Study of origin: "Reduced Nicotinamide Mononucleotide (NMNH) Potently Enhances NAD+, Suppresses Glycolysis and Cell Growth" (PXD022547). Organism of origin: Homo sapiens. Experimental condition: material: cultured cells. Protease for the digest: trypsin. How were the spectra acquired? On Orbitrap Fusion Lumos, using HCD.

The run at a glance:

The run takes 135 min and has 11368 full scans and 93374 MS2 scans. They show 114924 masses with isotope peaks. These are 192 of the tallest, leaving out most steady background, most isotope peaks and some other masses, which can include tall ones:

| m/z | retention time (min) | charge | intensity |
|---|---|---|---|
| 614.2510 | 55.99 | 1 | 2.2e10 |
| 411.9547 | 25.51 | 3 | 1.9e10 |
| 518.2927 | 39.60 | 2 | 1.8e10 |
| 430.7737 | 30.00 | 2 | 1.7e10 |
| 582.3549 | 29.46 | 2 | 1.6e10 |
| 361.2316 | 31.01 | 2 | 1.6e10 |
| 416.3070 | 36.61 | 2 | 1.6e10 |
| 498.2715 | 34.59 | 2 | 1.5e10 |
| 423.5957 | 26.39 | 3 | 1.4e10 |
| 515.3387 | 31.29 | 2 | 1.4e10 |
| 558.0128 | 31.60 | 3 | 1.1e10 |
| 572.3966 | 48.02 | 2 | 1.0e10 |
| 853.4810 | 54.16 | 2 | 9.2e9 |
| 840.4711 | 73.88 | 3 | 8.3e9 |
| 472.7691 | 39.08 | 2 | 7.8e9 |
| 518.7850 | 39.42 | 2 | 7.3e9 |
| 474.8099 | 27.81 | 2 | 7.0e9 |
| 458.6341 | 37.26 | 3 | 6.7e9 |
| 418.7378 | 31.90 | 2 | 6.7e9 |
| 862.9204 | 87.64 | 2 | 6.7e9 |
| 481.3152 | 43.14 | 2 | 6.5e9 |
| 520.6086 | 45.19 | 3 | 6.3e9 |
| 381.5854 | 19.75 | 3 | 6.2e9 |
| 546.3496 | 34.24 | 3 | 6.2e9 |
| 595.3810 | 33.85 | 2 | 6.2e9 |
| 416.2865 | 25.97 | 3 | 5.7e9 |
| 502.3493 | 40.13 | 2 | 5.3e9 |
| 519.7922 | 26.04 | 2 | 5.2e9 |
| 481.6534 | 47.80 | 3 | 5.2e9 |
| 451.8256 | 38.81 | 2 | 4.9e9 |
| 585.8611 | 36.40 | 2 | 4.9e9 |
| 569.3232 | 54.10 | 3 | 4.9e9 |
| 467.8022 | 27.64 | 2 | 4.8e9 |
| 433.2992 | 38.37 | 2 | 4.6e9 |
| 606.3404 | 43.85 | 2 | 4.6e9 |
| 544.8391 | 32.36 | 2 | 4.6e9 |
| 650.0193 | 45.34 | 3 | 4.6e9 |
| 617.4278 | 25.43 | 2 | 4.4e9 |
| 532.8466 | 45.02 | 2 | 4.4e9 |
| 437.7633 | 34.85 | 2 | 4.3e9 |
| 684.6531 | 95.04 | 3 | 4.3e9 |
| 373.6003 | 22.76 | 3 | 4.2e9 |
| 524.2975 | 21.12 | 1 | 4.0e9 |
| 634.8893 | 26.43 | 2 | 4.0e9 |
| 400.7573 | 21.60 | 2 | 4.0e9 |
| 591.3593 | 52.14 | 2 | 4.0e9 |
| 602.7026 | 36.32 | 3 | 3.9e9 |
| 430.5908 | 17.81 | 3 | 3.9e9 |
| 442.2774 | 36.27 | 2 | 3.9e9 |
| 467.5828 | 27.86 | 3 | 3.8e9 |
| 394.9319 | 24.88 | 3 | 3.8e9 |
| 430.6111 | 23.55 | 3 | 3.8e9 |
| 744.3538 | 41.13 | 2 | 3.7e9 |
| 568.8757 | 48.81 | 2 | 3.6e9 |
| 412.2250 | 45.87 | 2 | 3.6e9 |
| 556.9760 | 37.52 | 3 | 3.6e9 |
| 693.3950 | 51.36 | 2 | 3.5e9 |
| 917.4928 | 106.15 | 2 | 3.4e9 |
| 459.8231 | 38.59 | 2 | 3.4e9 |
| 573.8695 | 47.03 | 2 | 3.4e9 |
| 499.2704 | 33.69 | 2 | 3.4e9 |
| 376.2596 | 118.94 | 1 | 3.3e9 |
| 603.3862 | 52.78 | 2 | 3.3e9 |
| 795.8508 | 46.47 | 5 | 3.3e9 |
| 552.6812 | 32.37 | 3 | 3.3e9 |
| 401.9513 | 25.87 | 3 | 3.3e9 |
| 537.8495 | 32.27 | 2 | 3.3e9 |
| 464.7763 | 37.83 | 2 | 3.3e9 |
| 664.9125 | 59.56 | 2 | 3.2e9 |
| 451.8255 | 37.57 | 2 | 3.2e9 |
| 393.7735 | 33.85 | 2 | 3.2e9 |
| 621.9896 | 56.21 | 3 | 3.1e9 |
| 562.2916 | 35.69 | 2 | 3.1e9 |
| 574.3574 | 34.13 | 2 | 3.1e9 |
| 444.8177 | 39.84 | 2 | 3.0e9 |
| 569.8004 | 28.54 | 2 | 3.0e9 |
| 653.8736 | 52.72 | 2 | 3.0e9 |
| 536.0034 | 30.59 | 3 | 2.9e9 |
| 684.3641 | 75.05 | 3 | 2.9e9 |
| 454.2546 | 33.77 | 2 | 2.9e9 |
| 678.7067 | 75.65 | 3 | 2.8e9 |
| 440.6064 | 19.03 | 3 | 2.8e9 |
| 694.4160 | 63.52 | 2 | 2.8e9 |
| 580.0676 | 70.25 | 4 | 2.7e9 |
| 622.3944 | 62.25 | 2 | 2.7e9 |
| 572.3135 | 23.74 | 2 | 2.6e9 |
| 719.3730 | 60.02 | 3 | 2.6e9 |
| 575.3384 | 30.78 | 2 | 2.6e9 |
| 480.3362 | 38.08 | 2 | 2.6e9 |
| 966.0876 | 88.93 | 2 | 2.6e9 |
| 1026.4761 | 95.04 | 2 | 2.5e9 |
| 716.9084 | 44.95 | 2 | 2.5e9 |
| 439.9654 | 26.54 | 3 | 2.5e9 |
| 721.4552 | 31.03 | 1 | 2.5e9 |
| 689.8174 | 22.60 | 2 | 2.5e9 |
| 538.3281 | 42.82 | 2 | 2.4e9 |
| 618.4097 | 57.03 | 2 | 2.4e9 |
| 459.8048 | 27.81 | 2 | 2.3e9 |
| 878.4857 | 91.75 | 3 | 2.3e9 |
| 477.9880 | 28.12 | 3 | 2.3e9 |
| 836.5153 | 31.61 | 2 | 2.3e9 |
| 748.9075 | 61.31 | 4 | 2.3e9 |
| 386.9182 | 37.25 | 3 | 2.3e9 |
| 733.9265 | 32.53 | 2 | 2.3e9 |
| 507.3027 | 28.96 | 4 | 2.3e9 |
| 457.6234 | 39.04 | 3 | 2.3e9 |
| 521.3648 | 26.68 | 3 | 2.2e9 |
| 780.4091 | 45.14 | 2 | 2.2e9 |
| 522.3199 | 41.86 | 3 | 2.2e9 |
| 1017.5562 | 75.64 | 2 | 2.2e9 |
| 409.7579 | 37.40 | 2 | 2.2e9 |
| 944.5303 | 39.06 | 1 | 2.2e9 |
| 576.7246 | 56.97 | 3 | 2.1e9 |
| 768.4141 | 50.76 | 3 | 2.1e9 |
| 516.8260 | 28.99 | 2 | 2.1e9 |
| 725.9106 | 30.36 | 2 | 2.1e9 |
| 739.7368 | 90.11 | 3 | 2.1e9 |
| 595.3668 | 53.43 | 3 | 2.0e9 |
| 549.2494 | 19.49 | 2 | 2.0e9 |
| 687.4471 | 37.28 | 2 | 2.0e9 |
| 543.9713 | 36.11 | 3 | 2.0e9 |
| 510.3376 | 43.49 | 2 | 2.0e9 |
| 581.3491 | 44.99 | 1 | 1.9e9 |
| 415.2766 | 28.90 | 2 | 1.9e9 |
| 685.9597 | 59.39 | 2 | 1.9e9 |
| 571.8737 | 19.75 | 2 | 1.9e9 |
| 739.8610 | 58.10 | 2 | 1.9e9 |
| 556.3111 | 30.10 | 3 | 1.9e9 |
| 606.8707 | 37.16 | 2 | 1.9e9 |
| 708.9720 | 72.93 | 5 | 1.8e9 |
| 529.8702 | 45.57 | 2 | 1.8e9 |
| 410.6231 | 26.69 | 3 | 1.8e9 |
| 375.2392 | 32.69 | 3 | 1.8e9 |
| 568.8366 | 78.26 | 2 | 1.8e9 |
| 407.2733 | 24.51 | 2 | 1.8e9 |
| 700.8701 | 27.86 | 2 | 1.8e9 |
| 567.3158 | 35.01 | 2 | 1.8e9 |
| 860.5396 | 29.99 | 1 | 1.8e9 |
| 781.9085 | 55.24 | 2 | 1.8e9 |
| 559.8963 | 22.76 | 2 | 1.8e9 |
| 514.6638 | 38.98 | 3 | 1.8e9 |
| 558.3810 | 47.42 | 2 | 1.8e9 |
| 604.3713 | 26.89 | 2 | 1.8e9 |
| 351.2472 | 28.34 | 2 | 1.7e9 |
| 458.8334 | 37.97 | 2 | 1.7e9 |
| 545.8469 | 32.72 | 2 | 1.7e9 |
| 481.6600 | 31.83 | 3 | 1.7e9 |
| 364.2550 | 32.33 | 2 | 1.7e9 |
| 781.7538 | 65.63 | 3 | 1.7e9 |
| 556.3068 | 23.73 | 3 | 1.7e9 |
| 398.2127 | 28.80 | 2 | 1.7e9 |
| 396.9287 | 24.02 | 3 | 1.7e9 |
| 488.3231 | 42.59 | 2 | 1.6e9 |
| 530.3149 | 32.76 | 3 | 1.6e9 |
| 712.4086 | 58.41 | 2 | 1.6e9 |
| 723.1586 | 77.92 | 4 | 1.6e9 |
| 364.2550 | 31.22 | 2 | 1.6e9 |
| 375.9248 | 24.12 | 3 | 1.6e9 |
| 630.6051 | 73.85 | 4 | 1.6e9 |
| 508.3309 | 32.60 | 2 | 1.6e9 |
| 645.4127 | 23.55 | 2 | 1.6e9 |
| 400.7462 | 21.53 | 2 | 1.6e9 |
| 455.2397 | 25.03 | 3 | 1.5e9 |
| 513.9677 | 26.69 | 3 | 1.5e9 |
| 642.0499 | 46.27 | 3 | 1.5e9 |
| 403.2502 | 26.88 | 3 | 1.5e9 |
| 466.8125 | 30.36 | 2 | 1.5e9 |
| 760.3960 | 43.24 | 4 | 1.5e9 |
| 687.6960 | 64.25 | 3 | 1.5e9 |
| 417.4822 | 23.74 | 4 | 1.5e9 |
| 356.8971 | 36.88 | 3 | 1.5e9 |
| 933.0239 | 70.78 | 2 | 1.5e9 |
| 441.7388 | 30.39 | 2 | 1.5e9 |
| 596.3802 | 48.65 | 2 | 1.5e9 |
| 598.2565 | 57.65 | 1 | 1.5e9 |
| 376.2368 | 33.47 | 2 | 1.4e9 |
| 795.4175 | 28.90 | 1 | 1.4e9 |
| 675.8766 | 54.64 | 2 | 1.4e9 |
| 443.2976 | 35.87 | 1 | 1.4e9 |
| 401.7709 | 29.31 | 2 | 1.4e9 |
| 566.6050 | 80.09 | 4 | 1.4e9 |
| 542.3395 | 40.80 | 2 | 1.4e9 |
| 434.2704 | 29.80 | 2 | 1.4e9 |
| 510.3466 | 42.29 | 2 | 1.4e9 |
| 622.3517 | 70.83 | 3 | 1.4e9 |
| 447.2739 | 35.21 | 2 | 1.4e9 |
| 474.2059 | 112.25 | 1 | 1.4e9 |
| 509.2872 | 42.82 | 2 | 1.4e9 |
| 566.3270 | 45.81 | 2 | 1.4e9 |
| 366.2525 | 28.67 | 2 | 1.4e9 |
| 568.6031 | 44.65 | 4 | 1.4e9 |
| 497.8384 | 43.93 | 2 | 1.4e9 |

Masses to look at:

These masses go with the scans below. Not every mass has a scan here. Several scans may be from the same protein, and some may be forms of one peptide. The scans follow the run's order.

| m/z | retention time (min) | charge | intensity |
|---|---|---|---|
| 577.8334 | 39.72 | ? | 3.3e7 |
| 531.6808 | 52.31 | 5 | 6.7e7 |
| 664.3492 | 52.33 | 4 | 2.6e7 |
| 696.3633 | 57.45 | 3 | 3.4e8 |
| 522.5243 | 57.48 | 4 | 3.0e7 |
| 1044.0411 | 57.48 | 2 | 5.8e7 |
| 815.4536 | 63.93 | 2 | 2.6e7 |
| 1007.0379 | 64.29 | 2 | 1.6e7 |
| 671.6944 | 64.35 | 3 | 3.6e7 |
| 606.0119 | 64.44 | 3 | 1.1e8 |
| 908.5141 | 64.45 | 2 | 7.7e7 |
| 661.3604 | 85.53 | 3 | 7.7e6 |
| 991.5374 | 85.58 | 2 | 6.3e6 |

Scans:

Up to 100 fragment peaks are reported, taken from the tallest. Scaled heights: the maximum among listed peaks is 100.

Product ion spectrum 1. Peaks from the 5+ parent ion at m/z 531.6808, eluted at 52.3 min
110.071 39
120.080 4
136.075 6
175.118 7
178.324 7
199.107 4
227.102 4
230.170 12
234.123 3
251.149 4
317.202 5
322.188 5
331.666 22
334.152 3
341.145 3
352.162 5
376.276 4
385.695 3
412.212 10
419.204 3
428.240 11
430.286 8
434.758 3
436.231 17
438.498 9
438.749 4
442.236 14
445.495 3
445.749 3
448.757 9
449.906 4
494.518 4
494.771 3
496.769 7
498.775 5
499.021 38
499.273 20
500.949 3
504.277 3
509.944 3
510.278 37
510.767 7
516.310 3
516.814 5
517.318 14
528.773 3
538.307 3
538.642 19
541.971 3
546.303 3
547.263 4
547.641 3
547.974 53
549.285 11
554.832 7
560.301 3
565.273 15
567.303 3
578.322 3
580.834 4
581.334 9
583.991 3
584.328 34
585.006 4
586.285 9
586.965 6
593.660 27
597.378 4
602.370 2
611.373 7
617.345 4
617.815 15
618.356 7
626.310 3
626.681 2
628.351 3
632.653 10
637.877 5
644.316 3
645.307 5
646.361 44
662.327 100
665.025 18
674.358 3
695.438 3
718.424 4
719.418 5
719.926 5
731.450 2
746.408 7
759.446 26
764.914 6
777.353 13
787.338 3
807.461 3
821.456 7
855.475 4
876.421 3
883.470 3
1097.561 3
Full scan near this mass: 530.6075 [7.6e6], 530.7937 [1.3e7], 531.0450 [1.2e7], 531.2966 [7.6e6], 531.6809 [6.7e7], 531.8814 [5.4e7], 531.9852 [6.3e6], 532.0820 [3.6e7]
ID: (+229.16)-SLSELHC(+57.02)DK(+229.16)LHVDPENFR
Certainty: almost certain, 99%
Not ruled out: none in contention
Source protein: Hemoglobin fetal subunit beta (P02081, Bos taurus) (or a close relative), a common contaminant
Fragment matches: 175.118 -> y1 | 322.188 -> y2 | 436.231 -> y3 | 565.273 -> y4 | 662.327 -> y5 | 331.666 -> y5 2+ | 777.353 -> y6 | 876.421 -> y7 | 586.965 -> y12 3+ | 632.653 -> y13 3+ | 317.202 -> b1 | 430.286 -> b2 | 517.318 -> b3 | 646.361 -> b4 | 759.446 -> b5 | 448.757 -> b6 2+ | 528.773 -> b7 2+ | 586.285 -> b8 2+ | 764.914 -> b9 2+ | 510.278 -> b9 3+ | 821.456 -> b10 2+ | 547.974 -> b10 3+ | 593.660 -> b11 3+ | 626.681 -> b12 3+ | 665.025 -> b13 3+ | 419.204 -> y3-NH3 | 547.263 -> y4-H2O | 644.316 -> y5-H2O | 628.351 -> b4-H2O | 731.450 -> a5 | 199.107 -> internal PE-CO | 227.102 -> internal PE | 251.149 -> internal LH | 341.145 -> internal PEN | 352.162 -> internal HVD | 746.408 -> internal C(+57.02)DK(+229.16)L | 110.071 -> imm. H | 120.080 -> imm. F | 230.170 -> whole tag

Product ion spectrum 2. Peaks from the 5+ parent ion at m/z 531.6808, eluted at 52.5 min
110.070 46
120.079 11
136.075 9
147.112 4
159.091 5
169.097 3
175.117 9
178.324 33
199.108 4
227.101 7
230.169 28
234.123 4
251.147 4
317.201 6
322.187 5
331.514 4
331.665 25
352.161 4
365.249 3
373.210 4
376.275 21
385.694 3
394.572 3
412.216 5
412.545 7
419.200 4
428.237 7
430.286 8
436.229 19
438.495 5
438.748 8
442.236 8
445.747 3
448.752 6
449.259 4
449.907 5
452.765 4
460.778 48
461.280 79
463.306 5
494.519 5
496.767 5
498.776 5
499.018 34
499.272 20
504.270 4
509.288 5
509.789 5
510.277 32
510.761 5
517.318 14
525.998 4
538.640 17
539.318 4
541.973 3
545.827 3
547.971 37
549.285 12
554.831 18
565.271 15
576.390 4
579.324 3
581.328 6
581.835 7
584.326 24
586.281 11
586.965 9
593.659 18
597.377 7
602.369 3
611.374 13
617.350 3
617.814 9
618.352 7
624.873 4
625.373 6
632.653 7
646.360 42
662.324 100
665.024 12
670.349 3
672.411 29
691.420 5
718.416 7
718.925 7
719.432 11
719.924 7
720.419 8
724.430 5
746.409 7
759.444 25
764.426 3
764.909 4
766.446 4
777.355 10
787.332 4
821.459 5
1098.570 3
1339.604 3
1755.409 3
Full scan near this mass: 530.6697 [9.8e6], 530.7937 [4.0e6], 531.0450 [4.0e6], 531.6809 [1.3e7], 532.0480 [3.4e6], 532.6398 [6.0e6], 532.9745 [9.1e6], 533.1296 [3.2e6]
Same precursor as scan 1 and at about the same time. The peaks in common include scan 1's y2, y3, y4, y5, y5 2+, y6, y12 3+ and y13 3+.
ID: (+229.16)-SLSELHC(+57.02)DK(+229.16)LHVDPENFR
Certainty: almost certain, 99%
Not ruled out: none in contention
Source protein: Hemoglobin fetal subunit beta (P02081, Bos taurus) (or a close relative), a common contaminant
Fragment matches: 175.117 -> y1 | 322.187 -> y2 | 436.229 -> y3 | 565.271 -> y4 | 662.324 -> y5 | 331.665 -> y5 2+ | 777.355 -> y6 | 586.965 -> y12 3+ | 632.653 -> y13 3+ | 670.349 -> y14 3+ | 317.201 -> b1 | 430.286 -> b2 | 517.318 -> b3 | 646.360 -> b4 | 759.444 -> b5 | 448.752 -> b6 2+ | 586.281 -> b8 2+ | 764.909 -> b9 2+ | 510.277 -> b9 3+ | 821.459 -> b10 2+ | 547.971 -> b10 3+ | 593.659 -> b11 3+ | 665.024 -> b13 3+ | 419.200 -> y3-NH3 | 199.108 -> internal PE-CO | 227.101 -> internal PE | 352.161 -> internal HVD | 746.409 -> internal C(+57.02)DK(+229.16)L | 110.070 -> imm. H | 120.079 -> imm. F | 230.169 -> whole tag

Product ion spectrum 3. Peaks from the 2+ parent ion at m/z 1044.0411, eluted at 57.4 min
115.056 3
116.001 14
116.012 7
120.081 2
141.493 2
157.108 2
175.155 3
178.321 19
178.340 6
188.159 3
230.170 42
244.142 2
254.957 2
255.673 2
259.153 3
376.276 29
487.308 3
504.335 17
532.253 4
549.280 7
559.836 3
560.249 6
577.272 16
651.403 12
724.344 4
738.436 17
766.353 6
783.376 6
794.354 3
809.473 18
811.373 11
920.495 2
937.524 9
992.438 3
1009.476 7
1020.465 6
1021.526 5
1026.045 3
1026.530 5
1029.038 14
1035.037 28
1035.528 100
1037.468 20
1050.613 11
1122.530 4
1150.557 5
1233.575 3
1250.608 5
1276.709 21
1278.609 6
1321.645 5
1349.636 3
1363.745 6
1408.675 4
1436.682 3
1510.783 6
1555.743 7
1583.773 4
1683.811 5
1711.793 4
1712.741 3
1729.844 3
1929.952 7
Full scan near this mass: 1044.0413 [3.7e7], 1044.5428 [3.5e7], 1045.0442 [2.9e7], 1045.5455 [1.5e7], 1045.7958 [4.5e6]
ID: RFGSEFSPELQASFQK(+229.16)
Certainty: almost certain, 99%
Not ruled out: none in contention
Source protein: Hemoglobin fetal subunit beta (P02081, Bos taurus) (or a close relative), a common contaminant
Fragment matches: 376.276 -> y1 | 504.335 -> y2 | 651.403 -> y3 | 738.436 -> y4 | 809.473 -> y5 | 937.524 -> y6 | 1050.613 -> y7 | 1276.709 -> y9 | 1363.745 -> y10 | 577.272 -> b5 | 724.344 -> b6 | 811.373 -> b7 | 1037.468 -> b9 | 1150.557 -> b10 | 1278.609 -> b11 | 1349.636 -> b12 | 1436.682 -> b13 | 1711.793 -> b15 | 487.308 -> y2-NH3 | 920.495 -> y6-NH3 | 560.249 -> b5-NH3 | 794.354 -> b7-NH3 | 783.376 -> b14-H2O 2+ | 549.280 -> a5 | 1009.476 -> a9 | 1321.645 -> a12 | 1683.811 -> a15 | 1035.037 -> p-H2O 2+ | 1035.528 -> p-NH3 2+ | 120.081 -> imm. F | 230.170 -> whole tag

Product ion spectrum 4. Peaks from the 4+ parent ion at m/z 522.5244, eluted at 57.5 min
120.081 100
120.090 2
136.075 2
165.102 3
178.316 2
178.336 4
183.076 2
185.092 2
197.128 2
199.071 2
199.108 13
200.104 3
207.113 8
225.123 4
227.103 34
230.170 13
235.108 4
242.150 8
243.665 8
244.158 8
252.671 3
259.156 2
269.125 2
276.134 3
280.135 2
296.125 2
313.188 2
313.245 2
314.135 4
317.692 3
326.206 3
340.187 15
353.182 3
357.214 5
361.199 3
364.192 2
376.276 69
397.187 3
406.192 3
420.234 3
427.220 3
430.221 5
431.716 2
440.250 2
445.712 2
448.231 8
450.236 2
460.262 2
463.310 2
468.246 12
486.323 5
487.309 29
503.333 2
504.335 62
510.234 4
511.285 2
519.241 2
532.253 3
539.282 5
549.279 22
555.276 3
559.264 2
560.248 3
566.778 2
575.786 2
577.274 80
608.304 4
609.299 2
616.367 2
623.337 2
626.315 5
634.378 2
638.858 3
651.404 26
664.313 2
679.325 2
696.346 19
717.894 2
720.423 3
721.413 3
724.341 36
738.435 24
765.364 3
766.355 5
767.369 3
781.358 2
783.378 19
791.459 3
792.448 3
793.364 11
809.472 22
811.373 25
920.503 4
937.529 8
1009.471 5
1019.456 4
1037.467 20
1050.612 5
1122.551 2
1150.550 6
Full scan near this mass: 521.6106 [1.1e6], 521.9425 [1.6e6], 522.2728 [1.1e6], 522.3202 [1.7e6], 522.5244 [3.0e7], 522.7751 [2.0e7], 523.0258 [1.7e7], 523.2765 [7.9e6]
Same neutral mass as scan 3, at another charge and at about the same time. Shared peaks include that scan's b10, y1, y2, y3, y4, y5, y6 and y7.
ID: RFGSEFSPELQASFQK(+229.16)
Certainty: almost certain, 99%
Not ruled out: none in contention
Source protein: Hemoglobin fetal subunit beta (P02081, Bos taurus) (or a close relative), a common contaminant
Fragment matches: 376.276 -> y1 | 504.335 -> y2 | 252.671 -> y2 2+ | 651.404 -> y3 | 326.206 -> y3 2+ | 738.435 -> y4 | 809.472 -> y5 | 937.529 -> y6 | 1050.612 -> y7 | 638.858 -> y9 2+ | 361.199 -> b3 | 448.231 -> b4 | 577.274 -> b5 | 724.341 -> b6 | 811.373 -> b7 | 406.192 -> b7 2+ | 1037.467 -> b9 | 519.241 -> b9 2+ | 1150.550 -> b10 | 575.786 -> b10 2+ | 486.323 -> y2-H2O | 487.309 -> y2-NH3 | 244.158 -> y2-NH3 2+ | 634.378 -> y3-NH3 | 317.692 -> y3-NH3 2+ | 720.423 -> y4-H2O | 721.413 -> y4-NH3 | 791.459 -> y5-H2O | 792.448 -> y5-NH3 | 920.503 -> y6-NH3 | 460.262 -> y6-H2O 2+ | 430.221 -> b4-H2O | 559.264 -> b5-H2O | 560.248 -> b5-NH3 | 280.135 -> b5-H2O 2+ | 793.364 -> b7-H2O | 397.187 -> b7-H2O 2+ | 445.712 -> b8-H2O 2+ | 1019.456 -> b9-H2O | 510.234 -> b9-H2O 2+ | 566.778 -> b10-H2O 2+ | 783.378 -> b14-H2O 2+ | 420.234 -> a4 | 549.279 -> a5 | 696.346 -> a6 | 1009.471 -> a9 | 185.092 -> internal SP | 199.108 -> internal PE-CO | 200.104 -> internal QA | 207.113 -> internal FS-CO | 227.103 -> internal PE | 235.108 -> internal FS | 242.150 -> internal LQ | 276.134 -> internal FQ | 296.125 -> internal SPE-H2O | 313.188 -> internal LQA | 314.135 -> internal SPE | 340.187 -> internal PEL | 427.220 -> internal SPEL | 468.246 -> internal PELQ | 539.282 -> internal PELQA | 626.315 -> internal PELQAS | 120.081 -> imm. F | 230.170 -> whole tag

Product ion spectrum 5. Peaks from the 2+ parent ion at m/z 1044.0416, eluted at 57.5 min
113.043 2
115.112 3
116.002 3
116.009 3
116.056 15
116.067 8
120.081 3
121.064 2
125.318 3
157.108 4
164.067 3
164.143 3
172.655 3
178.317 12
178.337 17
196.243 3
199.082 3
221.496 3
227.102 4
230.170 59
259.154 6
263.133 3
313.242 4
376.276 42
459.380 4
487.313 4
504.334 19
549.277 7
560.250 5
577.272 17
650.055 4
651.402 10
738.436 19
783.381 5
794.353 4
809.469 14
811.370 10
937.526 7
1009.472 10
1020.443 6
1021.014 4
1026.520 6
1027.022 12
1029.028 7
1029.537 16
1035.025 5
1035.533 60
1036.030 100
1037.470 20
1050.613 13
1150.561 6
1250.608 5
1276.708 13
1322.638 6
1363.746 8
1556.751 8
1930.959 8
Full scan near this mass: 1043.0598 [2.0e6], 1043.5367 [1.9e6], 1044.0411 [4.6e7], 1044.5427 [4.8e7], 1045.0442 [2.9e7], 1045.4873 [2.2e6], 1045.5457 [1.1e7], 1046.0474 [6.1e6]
Same neutral mass as scan 4, at another charge and at about the same time. The peaks in common include scan 4's b10, y1, y2, y3, y4, y5, y6 and y7.
ID: RFGSEFSPELQASFQK(+229.16)
Certainty: almost certain, 99%
Not ruled out: none in contention
Source protein: Hemoglobin fetal subunit beta (P02081, Bos taurus) (or a close relative), a common contaminant
Fragment matches: 376.276 -> y1 | 504.334 -> y2 | 651.402 -> y3 | 738.436 -> y4 | 809.469 -> y5 | 937.526 -> y6 | 1050.613 -> y7 | 1276.708 -> y9 | 1363.746 -> y10 | 1930.959 -> y15 | 577.272 -> b5 | 811.370 -> b7 | 1037.470 -> b9 | 1150.561 -> b10 | 487.313 -> y2-NH3 | 560.250 -> b5-NH3 | 794.353 -> b7-NH3 | 1020.443 -> b9-NH3 | 783.381 -> b14-H2O 2+ | 549.277 -> a5 | 1009.472 -> a9 | 1035.025 -> p-H2O 2+ | 1035.533 -> p-NH3 2+ | 227.102 -> internal PE | 120.081 -> imm. F | 230.170 -> whole tag | 1036.030 -> p-NH3 2+ 13C

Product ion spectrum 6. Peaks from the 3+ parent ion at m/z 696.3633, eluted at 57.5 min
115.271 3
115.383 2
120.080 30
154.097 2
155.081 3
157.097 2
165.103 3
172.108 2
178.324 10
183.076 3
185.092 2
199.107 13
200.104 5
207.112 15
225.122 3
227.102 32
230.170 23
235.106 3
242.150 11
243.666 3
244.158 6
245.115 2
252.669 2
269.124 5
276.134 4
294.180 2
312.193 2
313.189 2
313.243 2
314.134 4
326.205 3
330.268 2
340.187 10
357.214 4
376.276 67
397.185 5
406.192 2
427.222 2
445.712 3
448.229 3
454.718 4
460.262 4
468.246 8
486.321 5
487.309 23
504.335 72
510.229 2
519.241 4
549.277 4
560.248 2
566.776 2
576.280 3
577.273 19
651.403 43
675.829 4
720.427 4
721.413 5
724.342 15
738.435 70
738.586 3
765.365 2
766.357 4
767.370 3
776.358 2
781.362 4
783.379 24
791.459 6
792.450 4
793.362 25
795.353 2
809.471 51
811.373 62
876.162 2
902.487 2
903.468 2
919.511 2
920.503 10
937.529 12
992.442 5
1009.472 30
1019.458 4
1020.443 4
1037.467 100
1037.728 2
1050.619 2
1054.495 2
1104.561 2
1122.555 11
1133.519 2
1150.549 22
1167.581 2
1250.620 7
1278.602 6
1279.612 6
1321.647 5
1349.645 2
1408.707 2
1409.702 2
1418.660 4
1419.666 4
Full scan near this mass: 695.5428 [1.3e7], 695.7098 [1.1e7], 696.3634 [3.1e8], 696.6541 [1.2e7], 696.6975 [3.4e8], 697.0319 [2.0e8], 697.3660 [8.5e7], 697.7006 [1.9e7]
The same neutral mass as scan 3, in a different charge state and at about the same time. Shared peaks include scan 3's b12, y1, y2, y3, y4, y5, y6 and y7.
ID: RFGSEFSPELQASFQK(+229.16)
Certainty: almost certain, 99%
Not ruled out: none in contention
Source protein: Hemoglobin fetal subunit beta (P02081, Bos taurus) (or a close relative), a common contaminant
Fragment matches: 376.276 -> y1 | 504.335 -> y2 | 252.669 -> y2 2+ | 651.403 -> y3 | 326.205 -> y3 2+ | 738.435 -> y4 | 809.471 -> y5 | 937.529 -> y6 | 1050.619 -> y7 | 448.229 -> b4 | 577.273 -> b5 | 724.342 -> b6 | 811.373 -> b7 | 406.192 -> b7 2+ | 454.718 -> b8 2+ | 1037.467 -> b9 | 519.241 -> b9 2+ | 1150.549 -> b10 | 1278.602 -> b11 | 1349.645 -> b12 | 486.321 -> y2-H2O | 487.309 -> y2-NH3 | 244.158 -> y2-NH3 2+ | 720.427 -> y4-H2O | 721.413 -> y4-NH3 | 791.459 -> y5-H2O | 792.450 -> y5-NH3 | 919.511 -> y6-H2O | 920.503 -> y6-NH3 | 460.262 -> y6-H2O 2+ | 560.248 -> b5-NH3 | 793.362 -> b7-H2O | 397.185 -> b7-H2O 2+ | 445.712 -> b8-H2O 2+ | 1019.458 -> b9-H2O | 1020.443 -> b9-NH3 | 510.229 -> b9-H2O 2+ | 1133.519 -> b10-NH3 | 566.776 -> b10-H2O 2+ | 1418.660 -> b13-H2O | 1419.666 -> b13-NH3 | 783.379 -> b14-H2O 2+ | 549.277 -> a5 | 1009.472 -> a9 | 1122.555 -> a10 | 1250.620 -> a11 | 1321.647 -> a12 | 157.097 -> internal SP-CO | 172.108 -> internal QA-CO | 185.092 -> internal SP | 199.107 -> internal PE-CO | 200.104 -> internal QA | 207.112 -> internal FS-CO | 227.102 -> internal PE | 235.106 -> internal FS | 242.150 -> internal LQ | 276.134 -> internal FQ | 313.189 -> internal LQA | 314.134 -> internal SPE | 340.187 -> internal PEL | 468.246 -> internal PELQ | 120.080 -> imm. F | 230.170 -> whole tag | 1279.612 -> b11 13C

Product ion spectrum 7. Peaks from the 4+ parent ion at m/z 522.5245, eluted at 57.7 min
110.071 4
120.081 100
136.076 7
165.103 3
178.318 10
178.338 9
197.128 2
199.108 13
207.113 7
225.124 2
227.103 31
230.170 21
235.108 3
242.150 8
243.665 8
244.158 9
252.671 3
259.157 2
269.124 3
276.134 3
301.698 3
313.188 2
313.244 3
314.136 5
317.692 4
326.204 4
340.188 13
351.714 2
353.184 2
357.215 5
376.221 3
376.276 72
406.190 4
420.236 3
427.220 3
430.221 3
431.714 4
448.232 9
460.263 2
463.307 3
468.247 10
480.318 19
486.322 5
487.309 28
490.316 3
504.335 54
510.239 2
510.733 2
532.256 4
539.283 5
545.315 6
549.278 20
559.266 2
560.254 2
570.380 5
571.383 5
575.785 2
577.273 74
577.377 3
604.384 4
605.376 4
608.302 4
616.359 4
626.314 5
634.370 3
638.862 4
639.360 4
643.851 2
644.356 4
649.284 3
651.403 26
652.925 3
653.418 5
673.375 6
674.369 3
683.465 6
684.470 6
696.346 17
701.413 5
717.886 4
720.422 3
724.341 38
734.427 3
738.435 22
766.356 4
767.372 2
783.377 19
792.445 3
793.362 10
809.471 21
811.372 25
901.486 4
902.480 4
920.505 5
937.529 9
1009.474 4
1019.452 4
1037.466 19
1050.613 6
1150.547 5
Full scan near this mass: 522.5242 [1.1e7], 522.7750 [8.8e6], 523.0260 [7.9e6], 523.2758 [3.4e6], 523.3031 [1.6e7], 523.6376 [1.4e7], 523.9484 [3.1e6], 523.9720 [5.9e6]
Same neutral mass as scan 5, at another charge and at about the same time. The peaks in common include that scan's b10, y1, y2, y3, y4, y5, y6 and y7.
ID: RFGSEFSPELQASFQK(+229.16)
Certainty: almost certain, 99%
Not ruled out: none in contention
Source protein: Hemoglobin fetal subunit beta (P02081, Bos taurus) (or a close relative), a common contaminant
Fragment matches: 376.276 -> y1 | 504.335 -> y2 | 252.671 -> y2 2+ | 651.403 -> y3 | 326.204 -> y3 2+ | 738.435 -> y4 | 809.471 -> y5 | 937.529 -> y6 | 1050.613 -> y7 | 638.862 -> y9 2+ | 448.232 -> b4 | 577.273 -> b5 | 724.341 -> b6 | 811.372 -> b7 | 406.190 -> b7 2+ | 1037.466 -> b9 | 1150.547 -> b10 | 575.785 -> b10 2+ | 486.322 -> y2-H2O | 487.309 -> y2-NH3 | 244.158 -> y2-NH3 2+ | 634.370 -> y3-NH3 | 317.692 -> y3-NH3 2+ | 720.422 -> y4-H2O | 792.445 -> y5-NH3 | 920.505 -> y6-NH3 | 460.263 -> y6-H2O 2+ | 673.375 -> y10-H2O 2+ | 430.221 -> b4-H2O | 559.266 -> b5-H2O | 793.362 -> b7-H2O | 1019.452 -> b9-H2O | 783.377 -> b14-H2O 2+ | 420.236 -> a4 | 549.278 -> a5 | 696.346 -> a6 | 1009.474 -> a9 | 199.108 -> internal PE-CO | 207.113 -> internal FS-CO | 227.103 -> internal PE | 235.108 -> internal FS | 242.150 -> internal LQ | 276.134 -> internal FQ | 313.188 -> internal LQA | 314.136 -> internal SPE | 340.188 -> internal PEL | 427.220 -> internal SPEL | 468.247 -> internal PELQ | 539.283 -> internal PELQA | 626.314 -> internal PELQAS | 120.081 -> imm. F | 230.170 -> whole tag | 639.360 -> y9 2+ 13C

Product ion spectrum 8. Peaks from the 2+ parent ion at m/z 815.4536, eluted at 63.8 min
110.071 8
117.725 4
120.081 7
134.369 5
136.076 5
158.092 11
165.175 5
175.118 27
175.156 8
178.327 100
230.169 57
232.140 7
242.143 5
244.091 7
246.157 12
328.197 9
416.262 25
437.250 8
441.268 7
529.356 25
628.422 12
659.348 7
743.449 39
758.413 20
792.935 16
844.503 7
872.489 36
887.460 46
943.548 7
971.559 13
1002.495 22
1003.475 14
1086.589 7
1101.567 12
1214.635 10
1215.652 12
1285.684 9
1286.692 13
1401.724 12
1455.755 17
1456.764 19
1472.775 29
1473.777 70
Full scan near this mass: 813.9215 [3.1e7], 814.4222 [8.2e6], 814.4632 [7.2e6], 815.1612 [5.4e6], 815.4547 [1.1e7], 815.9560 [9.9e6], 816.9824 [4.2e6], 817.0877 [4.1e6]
ID: (+229.16)-VK(+72.02)VDEVGGEALGR
Certainty: more likely than not, 75%
Not ruled out: none in contention
Source protein: Hemoglobin fetal subunit beta (P02081, Bos taurus) (or a close relative), a common contaminant, if the peptide is right
Fragment matches: 175.118 -> y1 | 232.140 -> y2 | 416.262 -> y4 | 659.348 -> y7 | 758.413 -> y8 | 887.460 -> y9 | 1002.495 -> y10 | 1101.567 -> y11 | 529.356 -> b2 | 628.422 -> b3 | 743.449 -> b4 | 872.489 -> b5 | 971.559 -> b6 | 1214.635 -> b9 | 1285.684 -> b10 | 158.092 -> y1-NH3 | 328.197 -> y3-NH3 | 244.091 -> internal GGE | 230.169 -> whole tag | 1286.692 -> b10 13C

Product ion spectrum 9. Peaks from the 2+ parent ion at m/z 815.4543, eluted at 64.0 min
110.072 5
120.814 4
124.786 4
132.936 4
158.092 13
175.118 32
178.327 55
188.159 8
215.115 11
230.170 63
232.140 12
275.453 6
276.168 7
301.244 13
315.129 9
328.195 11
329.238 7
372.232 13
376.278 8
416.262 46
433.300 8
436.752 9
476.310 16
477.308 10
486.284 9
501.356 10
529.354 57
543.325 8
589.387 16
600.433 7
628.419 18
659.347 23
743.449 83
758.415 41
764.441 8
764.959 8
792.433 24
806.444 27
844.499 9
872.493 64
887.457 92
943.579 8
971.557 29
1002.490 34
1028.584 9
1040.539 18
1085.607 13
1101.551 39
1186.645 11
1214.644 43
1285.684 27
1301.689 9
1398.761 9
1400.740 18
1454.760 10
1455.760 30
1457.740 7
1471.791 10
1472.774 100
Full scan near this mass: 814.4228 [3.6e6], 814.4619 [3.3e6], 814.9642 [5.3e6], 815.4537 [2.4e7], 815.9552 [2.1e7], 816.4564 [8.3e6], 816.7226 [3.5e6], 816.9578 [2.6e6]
ID: (+229.16)-VK(+72.02)VDEVGGEALGR
Certainty: more likely than not, 75%
Not ruled out: none in contention
Source protein: Hemoglobin fetal subunit beta (P02081, Bos taurus) (or a close relative), a common contaminant, if the peptide is right
Fragment matches: 175.118 -> y1 | 232.140 -> y2 | 416.262 -> y4 | 659.347 -> y7 | 758.415 -> y8 | 887.457 -> y9 | 1002.490 -> y10 | 1101.551 -> y11 | 329.238 -> b1 | 529.354 -> b2 | 628.419 -> b3 | 743.449 -> b4 | 872.493 -> b5 | 971.557 -> b6 | 486.284 -> b6 2+ | 1028.584 -> b7 | 1085.607 -> b8 | 1214.644 -> b9 | 1285.684 -> b10 | 1398.761 -> b11 | 158.092 -> y1-NH3 | 215.115 -> y2-NH3 | 328.195 -> y3-NH3 | 301.244 -> a1 | 501.356 -> a2 | 600.433 -> a3 | 844.499 -> a5 | 1186.645 -> a9 | 806.444 -> p-H2O 2+ | 315.129 -> internal GGEA | 230.170 -> whole tag

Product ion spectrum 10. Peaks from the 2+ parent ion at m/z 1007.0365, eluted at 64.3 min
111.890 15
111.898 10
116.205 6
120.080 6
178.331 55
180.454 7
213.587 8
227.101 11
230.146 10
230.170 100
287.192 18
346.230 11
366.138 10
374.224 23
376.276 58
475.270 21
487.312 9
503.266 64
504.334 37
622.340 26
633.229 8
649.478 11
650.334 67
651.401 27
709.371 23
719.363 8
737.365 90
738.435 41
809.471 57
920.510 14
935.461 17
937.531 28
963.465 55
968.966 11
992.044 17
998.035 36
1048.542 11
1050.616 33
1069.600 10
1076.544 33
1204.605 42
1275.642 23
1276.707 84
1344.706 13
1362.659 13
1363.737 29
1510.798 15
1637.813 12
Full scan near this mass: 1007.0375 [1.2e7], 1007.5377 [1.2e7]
Compared with scan 3, the neutral mass is about 74.01 Da lighter. Shared peaks include scan 3's y2, y3, y4, y5, y6, y7, y9 and y10. Moved by the same mass: that scan's b5 to 503.266 (b3 here), b6 to 650.334 (b4 here), b7 to 737.365 (b5 here), b9 to 963.465 (b7 here), b10 to 1076.544 (b8 here).
ID: (+229.16)-GSEFSPELQASFQK(+229.16)
Certainty: almost certain, 99%
Not ruled out: none in contention
Source protein: Hemoglobin fetal subunit beta (P02081, Bos taurus) (or a close relative), a common contaminant
Fragment matches: 376.276 -> y1 | 504.334 -> y2 | 651.401 -> y3 | 738.435 -> y4 | 809.471 -> y5 | 937.531 -> y6 | 1050.616 -> y7 | 1276.707 -> y9 | 1363.737 -> y10 | 1510.798 -> y11 | 287.192 -> b1 | 374.224 -> b2 | 503.266 -> b3 | 650.334 -> b4 | 737.365 -> b5 | 963.465 -> b7 | 1076.544 -> b8 | 1204.605 -> b9 | 1275.642 -> b10 | 1362.659 -> b11 | 1637.813 -> b13 | 487.312 -> y2-NH3 | 920.510 -> y6-NH3 | 719.363 -> b5-H2O | 346.230 -> a2 | 475.270 -> a3 | 622.340 -> a4 | 709.371 -> a5 | 998.035 -> p-H2O 2+ | 227.101 -> internal PE | 120.080 -> imm. F | 230.170 -> whole tag

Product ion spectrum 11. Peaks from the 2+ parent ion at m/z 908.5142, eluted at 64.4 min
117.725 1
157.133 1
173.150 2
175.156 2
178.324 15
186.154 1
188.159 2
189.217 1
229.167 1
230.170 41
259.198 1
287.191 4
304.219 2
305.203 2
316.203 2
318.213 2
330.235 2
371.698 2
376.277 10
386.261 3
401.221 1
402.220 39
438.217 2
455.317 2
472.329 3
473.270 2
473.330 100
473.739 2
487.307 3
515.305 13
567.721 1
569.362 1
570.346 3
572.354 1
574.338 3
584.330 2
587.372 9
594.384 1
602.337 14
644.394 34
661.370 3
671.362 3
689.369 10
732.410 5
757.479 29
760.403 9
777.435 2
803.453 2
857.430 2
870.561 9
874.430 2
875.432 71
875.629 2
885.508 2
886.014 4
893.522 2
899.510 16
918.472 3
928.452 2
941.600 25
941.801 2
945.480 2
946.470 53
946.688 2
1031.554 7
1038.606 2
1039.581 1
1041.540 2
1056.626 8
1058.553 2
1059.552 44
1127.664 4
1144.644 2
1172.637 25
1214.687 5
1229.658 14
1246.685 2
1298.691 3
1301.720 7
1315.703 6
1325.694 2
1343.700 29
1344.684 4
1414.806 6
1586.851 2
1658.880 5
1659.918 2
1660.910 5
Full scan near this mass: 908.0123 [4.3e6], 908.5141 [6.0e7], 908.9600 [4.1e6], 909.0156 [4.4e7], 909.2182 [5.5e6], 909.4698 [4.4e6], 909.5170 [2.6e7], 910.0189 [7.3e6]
ID: (+229.16)-GDLSSADAILGNPK(+229.16)
Certainty: almost certain, 99%
Not ruled out: none in contention
Source protein: Hemoglobin fetal subunit beta (P02081, Bos taurus) (or a close relative), a common contaminant
Fragment matches: 376.277 -> y1 | 473.330 -> y2 | 587.372 -> y3 | 644.394 -> y4 | 757.479 -> y5 | 870.561 -> y6 | 941.600 -> y7 | 1056.626 -> y8 | 1127.664 -> y9 | 1214.687 -> y10 | 1301.720 -> y11 | 1414.806 -> y12 | 287.191 -> b1 | 402.220 -> b2 | 515.305 -> b3 | 602.337 -> b4 | 689.369 -> b5 | 760.403 -> b6 | 875.432 -> b7 | 946.470 -> b8 | 1059.552 -> b9 | 1172.637 -> b10 | 1229.658 -> b11 | 1343.700 -> b12 | 455.317 -> y2-H2O | 569.362 -> y3-H2O | 570.346 -> y3-NH3 | 1038.606 -> y8-H2O | 584.330 -> b4-H2O | 671.362 -> b5-H2O | 857.430 -> b7-H2O | 928.452 -> b8-H2O | 1041.540 -> b9-H2O | 1325.694 -> b12-H2O | 259.198 -> a1 | 487.307 -> a3 | 574.338 -> a4 | 661.370 -> a5 | 732.410 -> a6 | 918.472 -> a8 | 1031.554 -> a9 | 1144.644 -> a10 | 1315.703 -> a12 | 899.510 -> p-H2O 2+ | 230.170 -> whole tag

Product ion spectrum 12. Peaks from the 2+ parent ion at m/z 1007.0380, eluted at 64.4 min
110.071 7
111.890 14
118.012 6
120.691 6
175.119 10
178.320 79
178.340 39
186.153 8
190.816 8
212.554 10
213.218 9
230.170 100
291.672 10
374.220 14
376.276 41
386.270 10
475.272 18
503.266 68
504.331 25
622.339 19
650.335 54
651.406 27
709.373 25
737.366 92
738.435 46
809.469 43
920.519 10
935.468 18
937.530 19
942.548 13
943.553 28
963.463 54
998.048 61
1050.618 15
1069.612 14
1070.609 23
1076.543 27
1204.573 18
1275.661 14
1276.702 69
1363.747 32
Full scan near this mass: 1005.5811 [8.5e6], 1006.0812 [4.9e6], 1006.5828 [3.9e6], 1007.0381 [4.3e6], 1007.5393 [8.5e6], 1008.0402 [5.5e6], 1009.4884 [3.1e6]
Same precursor as scan 10 and at about the same time. Recurring here: scan 10's y2, y3, y4, y5, y6, y7, y9 and y10.
ID: (+229.16)-GSEFSPELQASFQK(+229.16)
Certainty: almost certain, 99%
Not ruled out: none in contention
Source protein: Hemoglobin fetal subunit beta (P02081, Bos taurus) (or a close relative), a common contaminant
Fragment matches: 376.276 -> y1 | 504.331 -> y2 | 651.406 -> y3 | 738.435 -> y4 | 809.469 -> y5 | 937.530 -> y6 | 1050.618 -> y7 | 1276.702 -> y9 | 1363.747 -> y10 | 374.220 -> b2 | 503.266 -> b3 | 650.335 -> b4 | 737.366 -> b5 | 963.463 -> b7 | 1076.543 -> b8 | 1275.661 -> b10 | 920.519 -> y6-NH3 | 475.272 -> a3 | 622.339 -> a4 | 709.373 -> a5 | 935.468 -> a7 | 998.048 -> p-H2O 2+ | 230.170 -> whole tag

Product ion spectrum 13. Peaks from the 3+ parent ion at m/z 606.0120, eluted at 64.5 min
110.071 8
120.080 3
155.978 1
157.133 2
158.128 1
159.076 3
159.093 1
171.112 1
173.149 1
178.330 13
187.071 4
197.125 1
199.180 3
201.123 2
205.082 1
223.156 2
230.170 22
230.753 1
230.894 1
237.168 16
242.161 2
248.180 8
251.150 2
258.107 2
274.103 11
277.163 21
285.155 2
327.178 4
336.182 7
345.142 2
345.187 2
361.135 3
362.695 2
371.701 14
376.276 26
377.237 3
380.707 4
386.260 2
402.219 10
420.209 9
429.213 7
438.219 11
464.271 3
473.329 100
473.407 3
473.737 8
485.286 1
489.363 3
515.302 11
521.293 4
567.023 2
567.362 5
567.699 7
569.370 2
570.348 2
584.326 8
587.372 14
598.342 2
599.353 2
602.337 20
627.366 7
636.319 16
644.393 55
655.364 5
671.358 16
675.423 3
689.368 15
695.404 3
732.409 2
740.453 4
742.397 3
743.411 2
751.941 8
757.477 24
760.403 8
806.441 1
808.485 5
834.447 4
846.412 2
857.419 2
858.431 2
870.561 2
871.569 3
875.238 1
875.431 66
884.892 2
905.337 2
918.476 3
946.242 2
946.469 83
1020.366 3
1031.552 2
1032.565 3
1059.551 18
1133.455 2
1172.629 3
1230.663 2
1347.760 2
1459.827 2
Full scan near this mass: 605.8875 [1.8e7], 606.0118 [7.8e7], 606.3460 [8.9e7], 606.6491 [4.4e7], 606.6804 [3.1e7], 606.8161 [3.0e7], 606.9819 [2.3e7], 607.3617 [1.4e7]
The same neutral mass as scan 11, at another charge and at about the same time. The peaks in common include that scan's b9, b10, y1, y2, y3, y4, y5 and y6.
ID: (+229.16)-GDLSSADAILGNPK(+229.16)
Certainty: almost certain, 99%
Not ruled out: none in contention
Source protein: Hemoglobin fetal subunit beta (P02081, Bos taurus) (or a close relative), a common contaminant
Fragment matches: 376.276 -> y1 | 473.329 -> y2 | 237.168 -> y2 2+ | 587.372 -> y3 | 644.393 -> y4 | 757.477 -> y5 | 870.561 -> y6 | 402.219 -> b2 | 515.302 -> b3 | 602.337 -> b4 | 689.368 -> b5 | 760.403 -> b6 | 875.431 -> b7 | 946.469 -> b8 | 1059.551 -> b9 | 1172.629 -> b10 | 570.348 -> y3-NH3 | 627.366 -> y4-NH3 | 740.453 -> y5-NH3 | 584.326 -> b4-H2O | 671.358 -> b5-H2O | 742.397 -> b6-H2O | 857.419 -> b7-H2O | 732.409 -> a6 | 918.476 -> a8 | 1031.552 -> a9 | 159.076 -> internal SA | 171.112 -> internal LG | 187.071 -> internal AD | 201.123 -> internal LS | 258.107 -> internal ADA | 274.103 -> internal SAD | 285.155 -> internal LGN | 345.142 -> internal SADA | 361.135 -> internal SSAD | 230.170 -> whole tag

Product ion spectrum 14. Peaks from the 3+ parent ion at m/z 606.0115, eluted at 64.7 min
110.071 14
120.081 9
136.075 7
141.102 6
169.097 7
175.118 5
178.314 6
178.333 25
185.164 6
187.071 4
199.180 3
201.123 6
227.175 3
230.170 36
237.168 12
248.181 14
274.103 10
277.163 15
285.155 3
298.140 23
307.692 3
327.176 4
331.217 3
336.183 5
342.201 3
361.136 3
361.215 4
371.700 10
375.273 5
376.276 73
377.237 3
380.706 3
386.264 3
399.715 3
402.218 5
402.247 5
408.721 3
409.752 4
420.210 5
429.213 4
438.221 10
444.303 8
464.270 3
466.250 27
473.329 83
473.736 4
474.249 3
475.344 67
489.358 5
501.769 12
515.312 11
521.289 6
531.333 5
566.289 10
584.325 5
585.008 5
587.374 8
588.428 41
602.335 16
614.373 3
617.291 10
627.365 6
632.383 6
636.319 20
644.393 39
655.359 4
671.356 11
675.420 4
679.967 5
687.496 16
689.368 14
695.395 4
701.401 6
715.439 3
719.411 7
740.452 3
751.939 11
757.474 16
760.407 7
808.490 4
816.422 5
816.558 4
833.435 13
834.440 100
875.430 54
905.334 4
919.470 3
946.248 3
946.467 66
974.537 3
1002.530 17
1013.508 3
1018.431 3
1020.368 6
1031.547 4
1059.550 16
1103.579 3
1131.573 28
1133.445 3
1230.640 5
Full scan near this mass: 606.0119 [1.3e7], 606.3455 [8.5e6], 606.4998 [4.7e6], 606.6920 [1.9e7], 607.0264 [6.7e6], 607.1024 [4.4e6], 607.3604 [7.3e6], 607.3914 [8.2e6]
Same neutral mass as scan 11, at another charge and at about the same time. The peaks in common include that scan's b7, b8, b9, y1, y2, y3, y4 and y5.
ID: (+229.16)-GDLSSADAILGNPK(+229.16)
Certainty: almost certain, 99%
Not ruled out: none in contention
Source protein: Hemoglobin fetal subunit beta (P02081, Bos taurus) (or a close relative), a common contaminant
Fragment matches: 376.276 -> y1 | 473.329 -> y2 | 237.168 -> y2 2+ | 587.374 -> y3 | 644.393 -> y4 | 757.474 -> y5 | 402.218 -> b2 | 602.335 -> b4 | 689.368 -> b5 | 760.407 -> b6 | 875.430 -> b7 | 946.467 -> b8 | 1059.550 -> b9 | 627.365 -> y4-NH3 | 740.452 -> y5-NH3 | 584.325 -> b4-H2O | 671.356 -> b5-H2O | 274.103 -> internal SAD | 285.155 -> internal LGN | 361.136 -> internal SSAD | 230.170 -> whole tag

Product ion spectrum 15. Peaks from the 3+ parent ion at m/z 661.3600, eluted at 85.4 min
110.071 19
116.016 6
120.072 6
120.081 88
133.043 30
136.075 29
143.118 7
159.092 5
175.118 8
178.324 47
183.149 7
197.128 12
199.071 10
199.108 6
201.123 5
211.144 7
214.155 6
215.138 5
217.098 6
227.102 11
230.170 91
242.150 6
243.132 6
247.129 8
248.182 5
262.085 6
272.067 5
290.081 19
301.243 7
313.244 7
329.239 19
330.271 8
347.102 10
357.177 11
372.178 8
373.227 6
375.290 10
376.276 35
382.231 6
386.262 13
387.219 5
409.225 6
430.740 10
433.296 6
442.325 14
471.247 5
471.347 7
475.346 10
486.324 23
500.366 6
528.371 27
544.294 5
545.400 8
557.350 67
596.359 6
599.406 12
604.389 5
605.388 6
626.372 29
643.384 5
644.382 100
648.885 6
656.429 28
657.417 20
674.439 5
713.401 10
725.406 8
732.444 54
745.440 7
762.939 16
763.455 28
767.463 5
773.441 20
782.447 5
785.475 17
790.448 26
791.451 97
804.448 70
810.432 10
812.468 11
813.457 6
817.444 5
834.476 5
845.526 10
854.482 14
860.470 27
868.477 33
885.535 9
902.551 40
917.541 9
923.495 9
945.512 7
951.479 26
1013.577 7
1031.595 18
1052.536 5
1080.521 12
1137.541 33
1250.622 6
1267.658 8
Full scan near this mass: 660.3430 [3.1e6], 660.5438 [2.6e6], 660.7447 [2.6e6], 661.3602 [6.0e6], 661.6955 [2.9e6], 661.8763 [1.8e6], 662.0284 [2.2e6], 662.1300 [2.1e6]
ID: (+229.16)-VLDSFC(+57.02)EGLK(+229.16)QLD
Certainty: almost certain, 99%
Not ruled out: none in contention
Source protein: Hemoglobin fetal subunit beta (P02081, Bos taurus) (or a close relative), a common contaminant
Fragment matches: 247.129 -> y2 | 732.444 -> y4 | 845.526 -> y5 | 902.551 -> y6 | 1031.595 -> y7 | 329.239 -> b1 | 442.325 -> b2 | 557.350 -> b3 | 644.382 -> b4 | 791.451 -> b5 | 951.479 -> b6 | 1080.521 -> b7 | 1137.541 -> b8 | 1250.622 -> b9 | 804.448 -> b10 2+ | 868.477 -> b11 2+ | 357.177 -> y3-H2O | 1013.577 -> y7-H2O | 626.372 -> b4-H2O | 773.441 -> b5-H2O | 301.243 -> a1 | 763.455 -> a5 | 214.155 -> internal QL-CO | 242.150 -> internal QL | 262.085 -> internal C(+57.02)E-CO | 272.067 -> internal C(+57.02)E-H2O | 290.081 -> internal C(+57.02)E | 347.102 -> internal C(+57.02)EG | 471.347 -> internal LK(+229.16) | 486.324 -> internal K(+229.16)Q | 528.371 -> internal GLK(+229.16) | 599.406 -> internal LK(+229.16)Q | 656.429 -> internal GLK(+229.16)Q | 657.417 -> internal EGLK(+229.16) | 120.081 -> imm. F | 133.043 -> imm. C(cam) | 230.170 -> whole tag

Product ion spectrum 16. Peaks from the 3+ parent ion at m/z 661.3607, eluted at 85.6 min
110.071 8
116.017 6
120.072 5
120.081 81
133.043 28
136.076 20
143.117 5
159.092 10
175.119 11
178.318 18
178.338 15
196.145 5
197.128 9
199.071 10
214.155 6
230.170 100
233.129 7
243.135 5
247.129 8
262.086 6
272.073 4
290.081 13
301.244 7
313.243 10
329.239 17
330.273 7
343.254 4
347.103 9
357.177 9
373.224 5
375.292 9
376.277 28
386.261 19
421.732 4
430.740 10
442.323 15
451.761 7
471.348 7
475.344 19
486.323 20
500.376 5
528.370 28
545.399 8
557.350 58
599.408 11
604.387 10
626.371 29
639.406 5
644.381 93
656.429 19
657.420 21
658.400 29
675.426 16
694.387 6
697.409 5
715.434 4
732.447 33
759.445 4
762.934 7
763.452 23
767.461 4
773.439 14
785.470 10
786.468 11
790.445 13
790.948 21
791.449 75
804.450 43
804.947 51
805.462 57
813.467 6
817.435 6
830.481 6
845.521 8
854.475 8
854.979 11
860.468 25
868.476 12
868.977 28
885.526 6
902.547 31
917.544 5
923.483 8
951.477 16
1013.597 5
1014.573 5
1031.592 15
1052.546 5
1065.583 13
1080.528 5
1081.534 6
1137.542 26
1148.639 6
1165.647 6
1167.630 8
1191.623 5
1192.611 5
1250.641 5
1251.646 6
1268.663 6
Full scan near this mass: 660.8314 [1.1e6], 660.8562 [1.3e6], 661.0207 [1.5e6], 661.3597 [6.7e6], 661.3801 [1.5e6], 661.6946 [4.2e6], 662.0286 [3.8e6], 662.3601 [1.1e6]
Same precursor as scan 15 and at about the same time. The peaks in common include that scan's b8, b10 2+, b11 2+, y2, y4, y5, y6 and y7.
ID: (+229.16)-VLDSFC(+57.02)EGLK(+229.16)QLD
Certainty: almost certain, 99%
Not ruled out: none in contention
Source protein: Hemoglobin fetal subunit beta (P02081, Bos taurus) (or a close relative), a common contaminant
Fragment matches: 247.129 -> y2 | 732.447 -> y4 | 845.521 -> y5 | 902.547 -> y6 | 1031.592 -> y7 | 1191.623 -> y8 | 329.239 -> b1 | 442.323 -> b2 | 557.350 -> b3 | 644.381 -> b4 | 791.449 -> b5 | 951.477 -> b6 | 1080.528 -> b7 | 1137.542 -> b8 | 804.450 -> b10 2+ | 868.476 -> b11 2+ | 357.177 -> y3-H2O | 885.526 -> y6-NH3 | 1014.573 -> y7-NH3 | 626.371 -> b4-H2O | 773.439 -> b5-H2O | 301.244 -> a1 | 763.452 -> a5 | 923.483 -> a6 | 347.103 -> internal C(+57.02)EG | 528.370 -> internal GLK(+229.16) | 599.408 -> internal LK(+229.16)Q | 656.429 -> internal GLK(+229.16)Q | 120.081 -> imm. F | 133.043 -> imm. C(cam) | 230.170 -> whole tag | 804.947 -> b10 2+ 13C | 1081.534 -> b7 13C

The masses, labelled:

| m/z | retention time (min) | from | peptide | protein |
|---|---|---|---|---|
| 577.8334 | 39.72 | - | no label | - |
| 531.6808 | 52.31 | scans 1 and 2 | (+229.16)-SLSELHC(+57.02)DK(+229.16)LHVDPENFR | Hemoglobin fetal subunit beta (P02081) of Bos taurus (or a close relative), a contaminant |
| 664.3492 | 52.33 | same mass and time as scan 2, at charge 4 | (+229.16)-SLSELHC(+57.02)DK(+229.16)LHVDPENFR | Hemoglobin fetal subunit beta (P02081) of Bos taurus (or a close relative), a contaminant |
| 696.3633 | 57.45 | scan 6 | RFGSEFSPELQASFQK(+229.16) | Hemoglobin fetal subunit beta (P02081) of Bos taurus (or a close relative), a contaminant |
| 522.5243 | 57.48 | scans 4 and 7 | RFGSEFSPELQASFQK(+229.16) | Hemoglobin fetal subunit beta (P02081) of Bos taurus (or a close relative), a contaminant |
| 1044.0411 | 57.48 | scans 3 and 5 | RFGSEFSPELQASFQK(+229.16) | Hemoglobin fetal subunit beta (P02081) of Bos taurus (or a close relative), a contaminant |
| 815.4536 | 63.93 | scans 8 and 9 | (+229.16)-VK(+72.02)VDEVGGEALGR (uncertain) | Hemoglobin fetal subunit beta (P02081) of Bos taurus (or a close relative), a contaminant, if the peptide is right |
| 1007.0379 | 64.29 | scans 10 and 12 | (+229.16)-GSEFSPELQASFQK(+229.16) | Hemoglobin fetal subunit beta (P02081) of Bos taurus (or a close relative), a contaminant |
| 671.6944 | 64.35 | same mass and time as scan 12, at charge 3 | (+229.16)-GSEFSPELQASFQK(+229.16) | Hemoglobin fetal subunit beta (P02081) of Bos taurus (or a close relative), a contaminant |
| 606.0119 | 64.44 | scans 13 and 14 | (+229.16)-GDLSSADAILGNPK(+229.16) | Hemoglobin fetal subunit beta (P02081) of Bos taurus (or a close relative), a contaminant |
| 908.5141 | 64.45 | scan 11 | (+229.16)-GDLSSADAILGNPK(+229.16) | Hemoglobin fetal subunit beta (P02081) of Bos taurus (or a close relative), a contaminant |
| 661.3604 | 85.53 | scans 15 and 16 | (+229.16)-VLDSFC(+57.02)EGLK(+229.16)QLD | Hemoglobin fetal subunit beta (P02081) of Bos taurus (or a close relative), a contaminant |
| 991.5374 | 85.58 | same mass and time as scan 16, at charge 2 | (+229.16)-VLDSFC(+57.02)EGLK(+229.16)QLD | Hemoglobin fetal subunit beta (P02081) of Bos taurus (or a close relative), a contaminant |

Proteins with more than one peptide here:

- Scans 1, 2, 3, 4, 5, 6, 7, 10, 11, 12, 13, 14, 15 and 16: 5 peptides of Hemoglobin fetal subunit beta (P02081, Bos taurus), a common contaminant. These scans cover residues 45-58, 66-78, 86-103 and 116-131 of its 145 residues. Scans 8 and 9 may belong here too.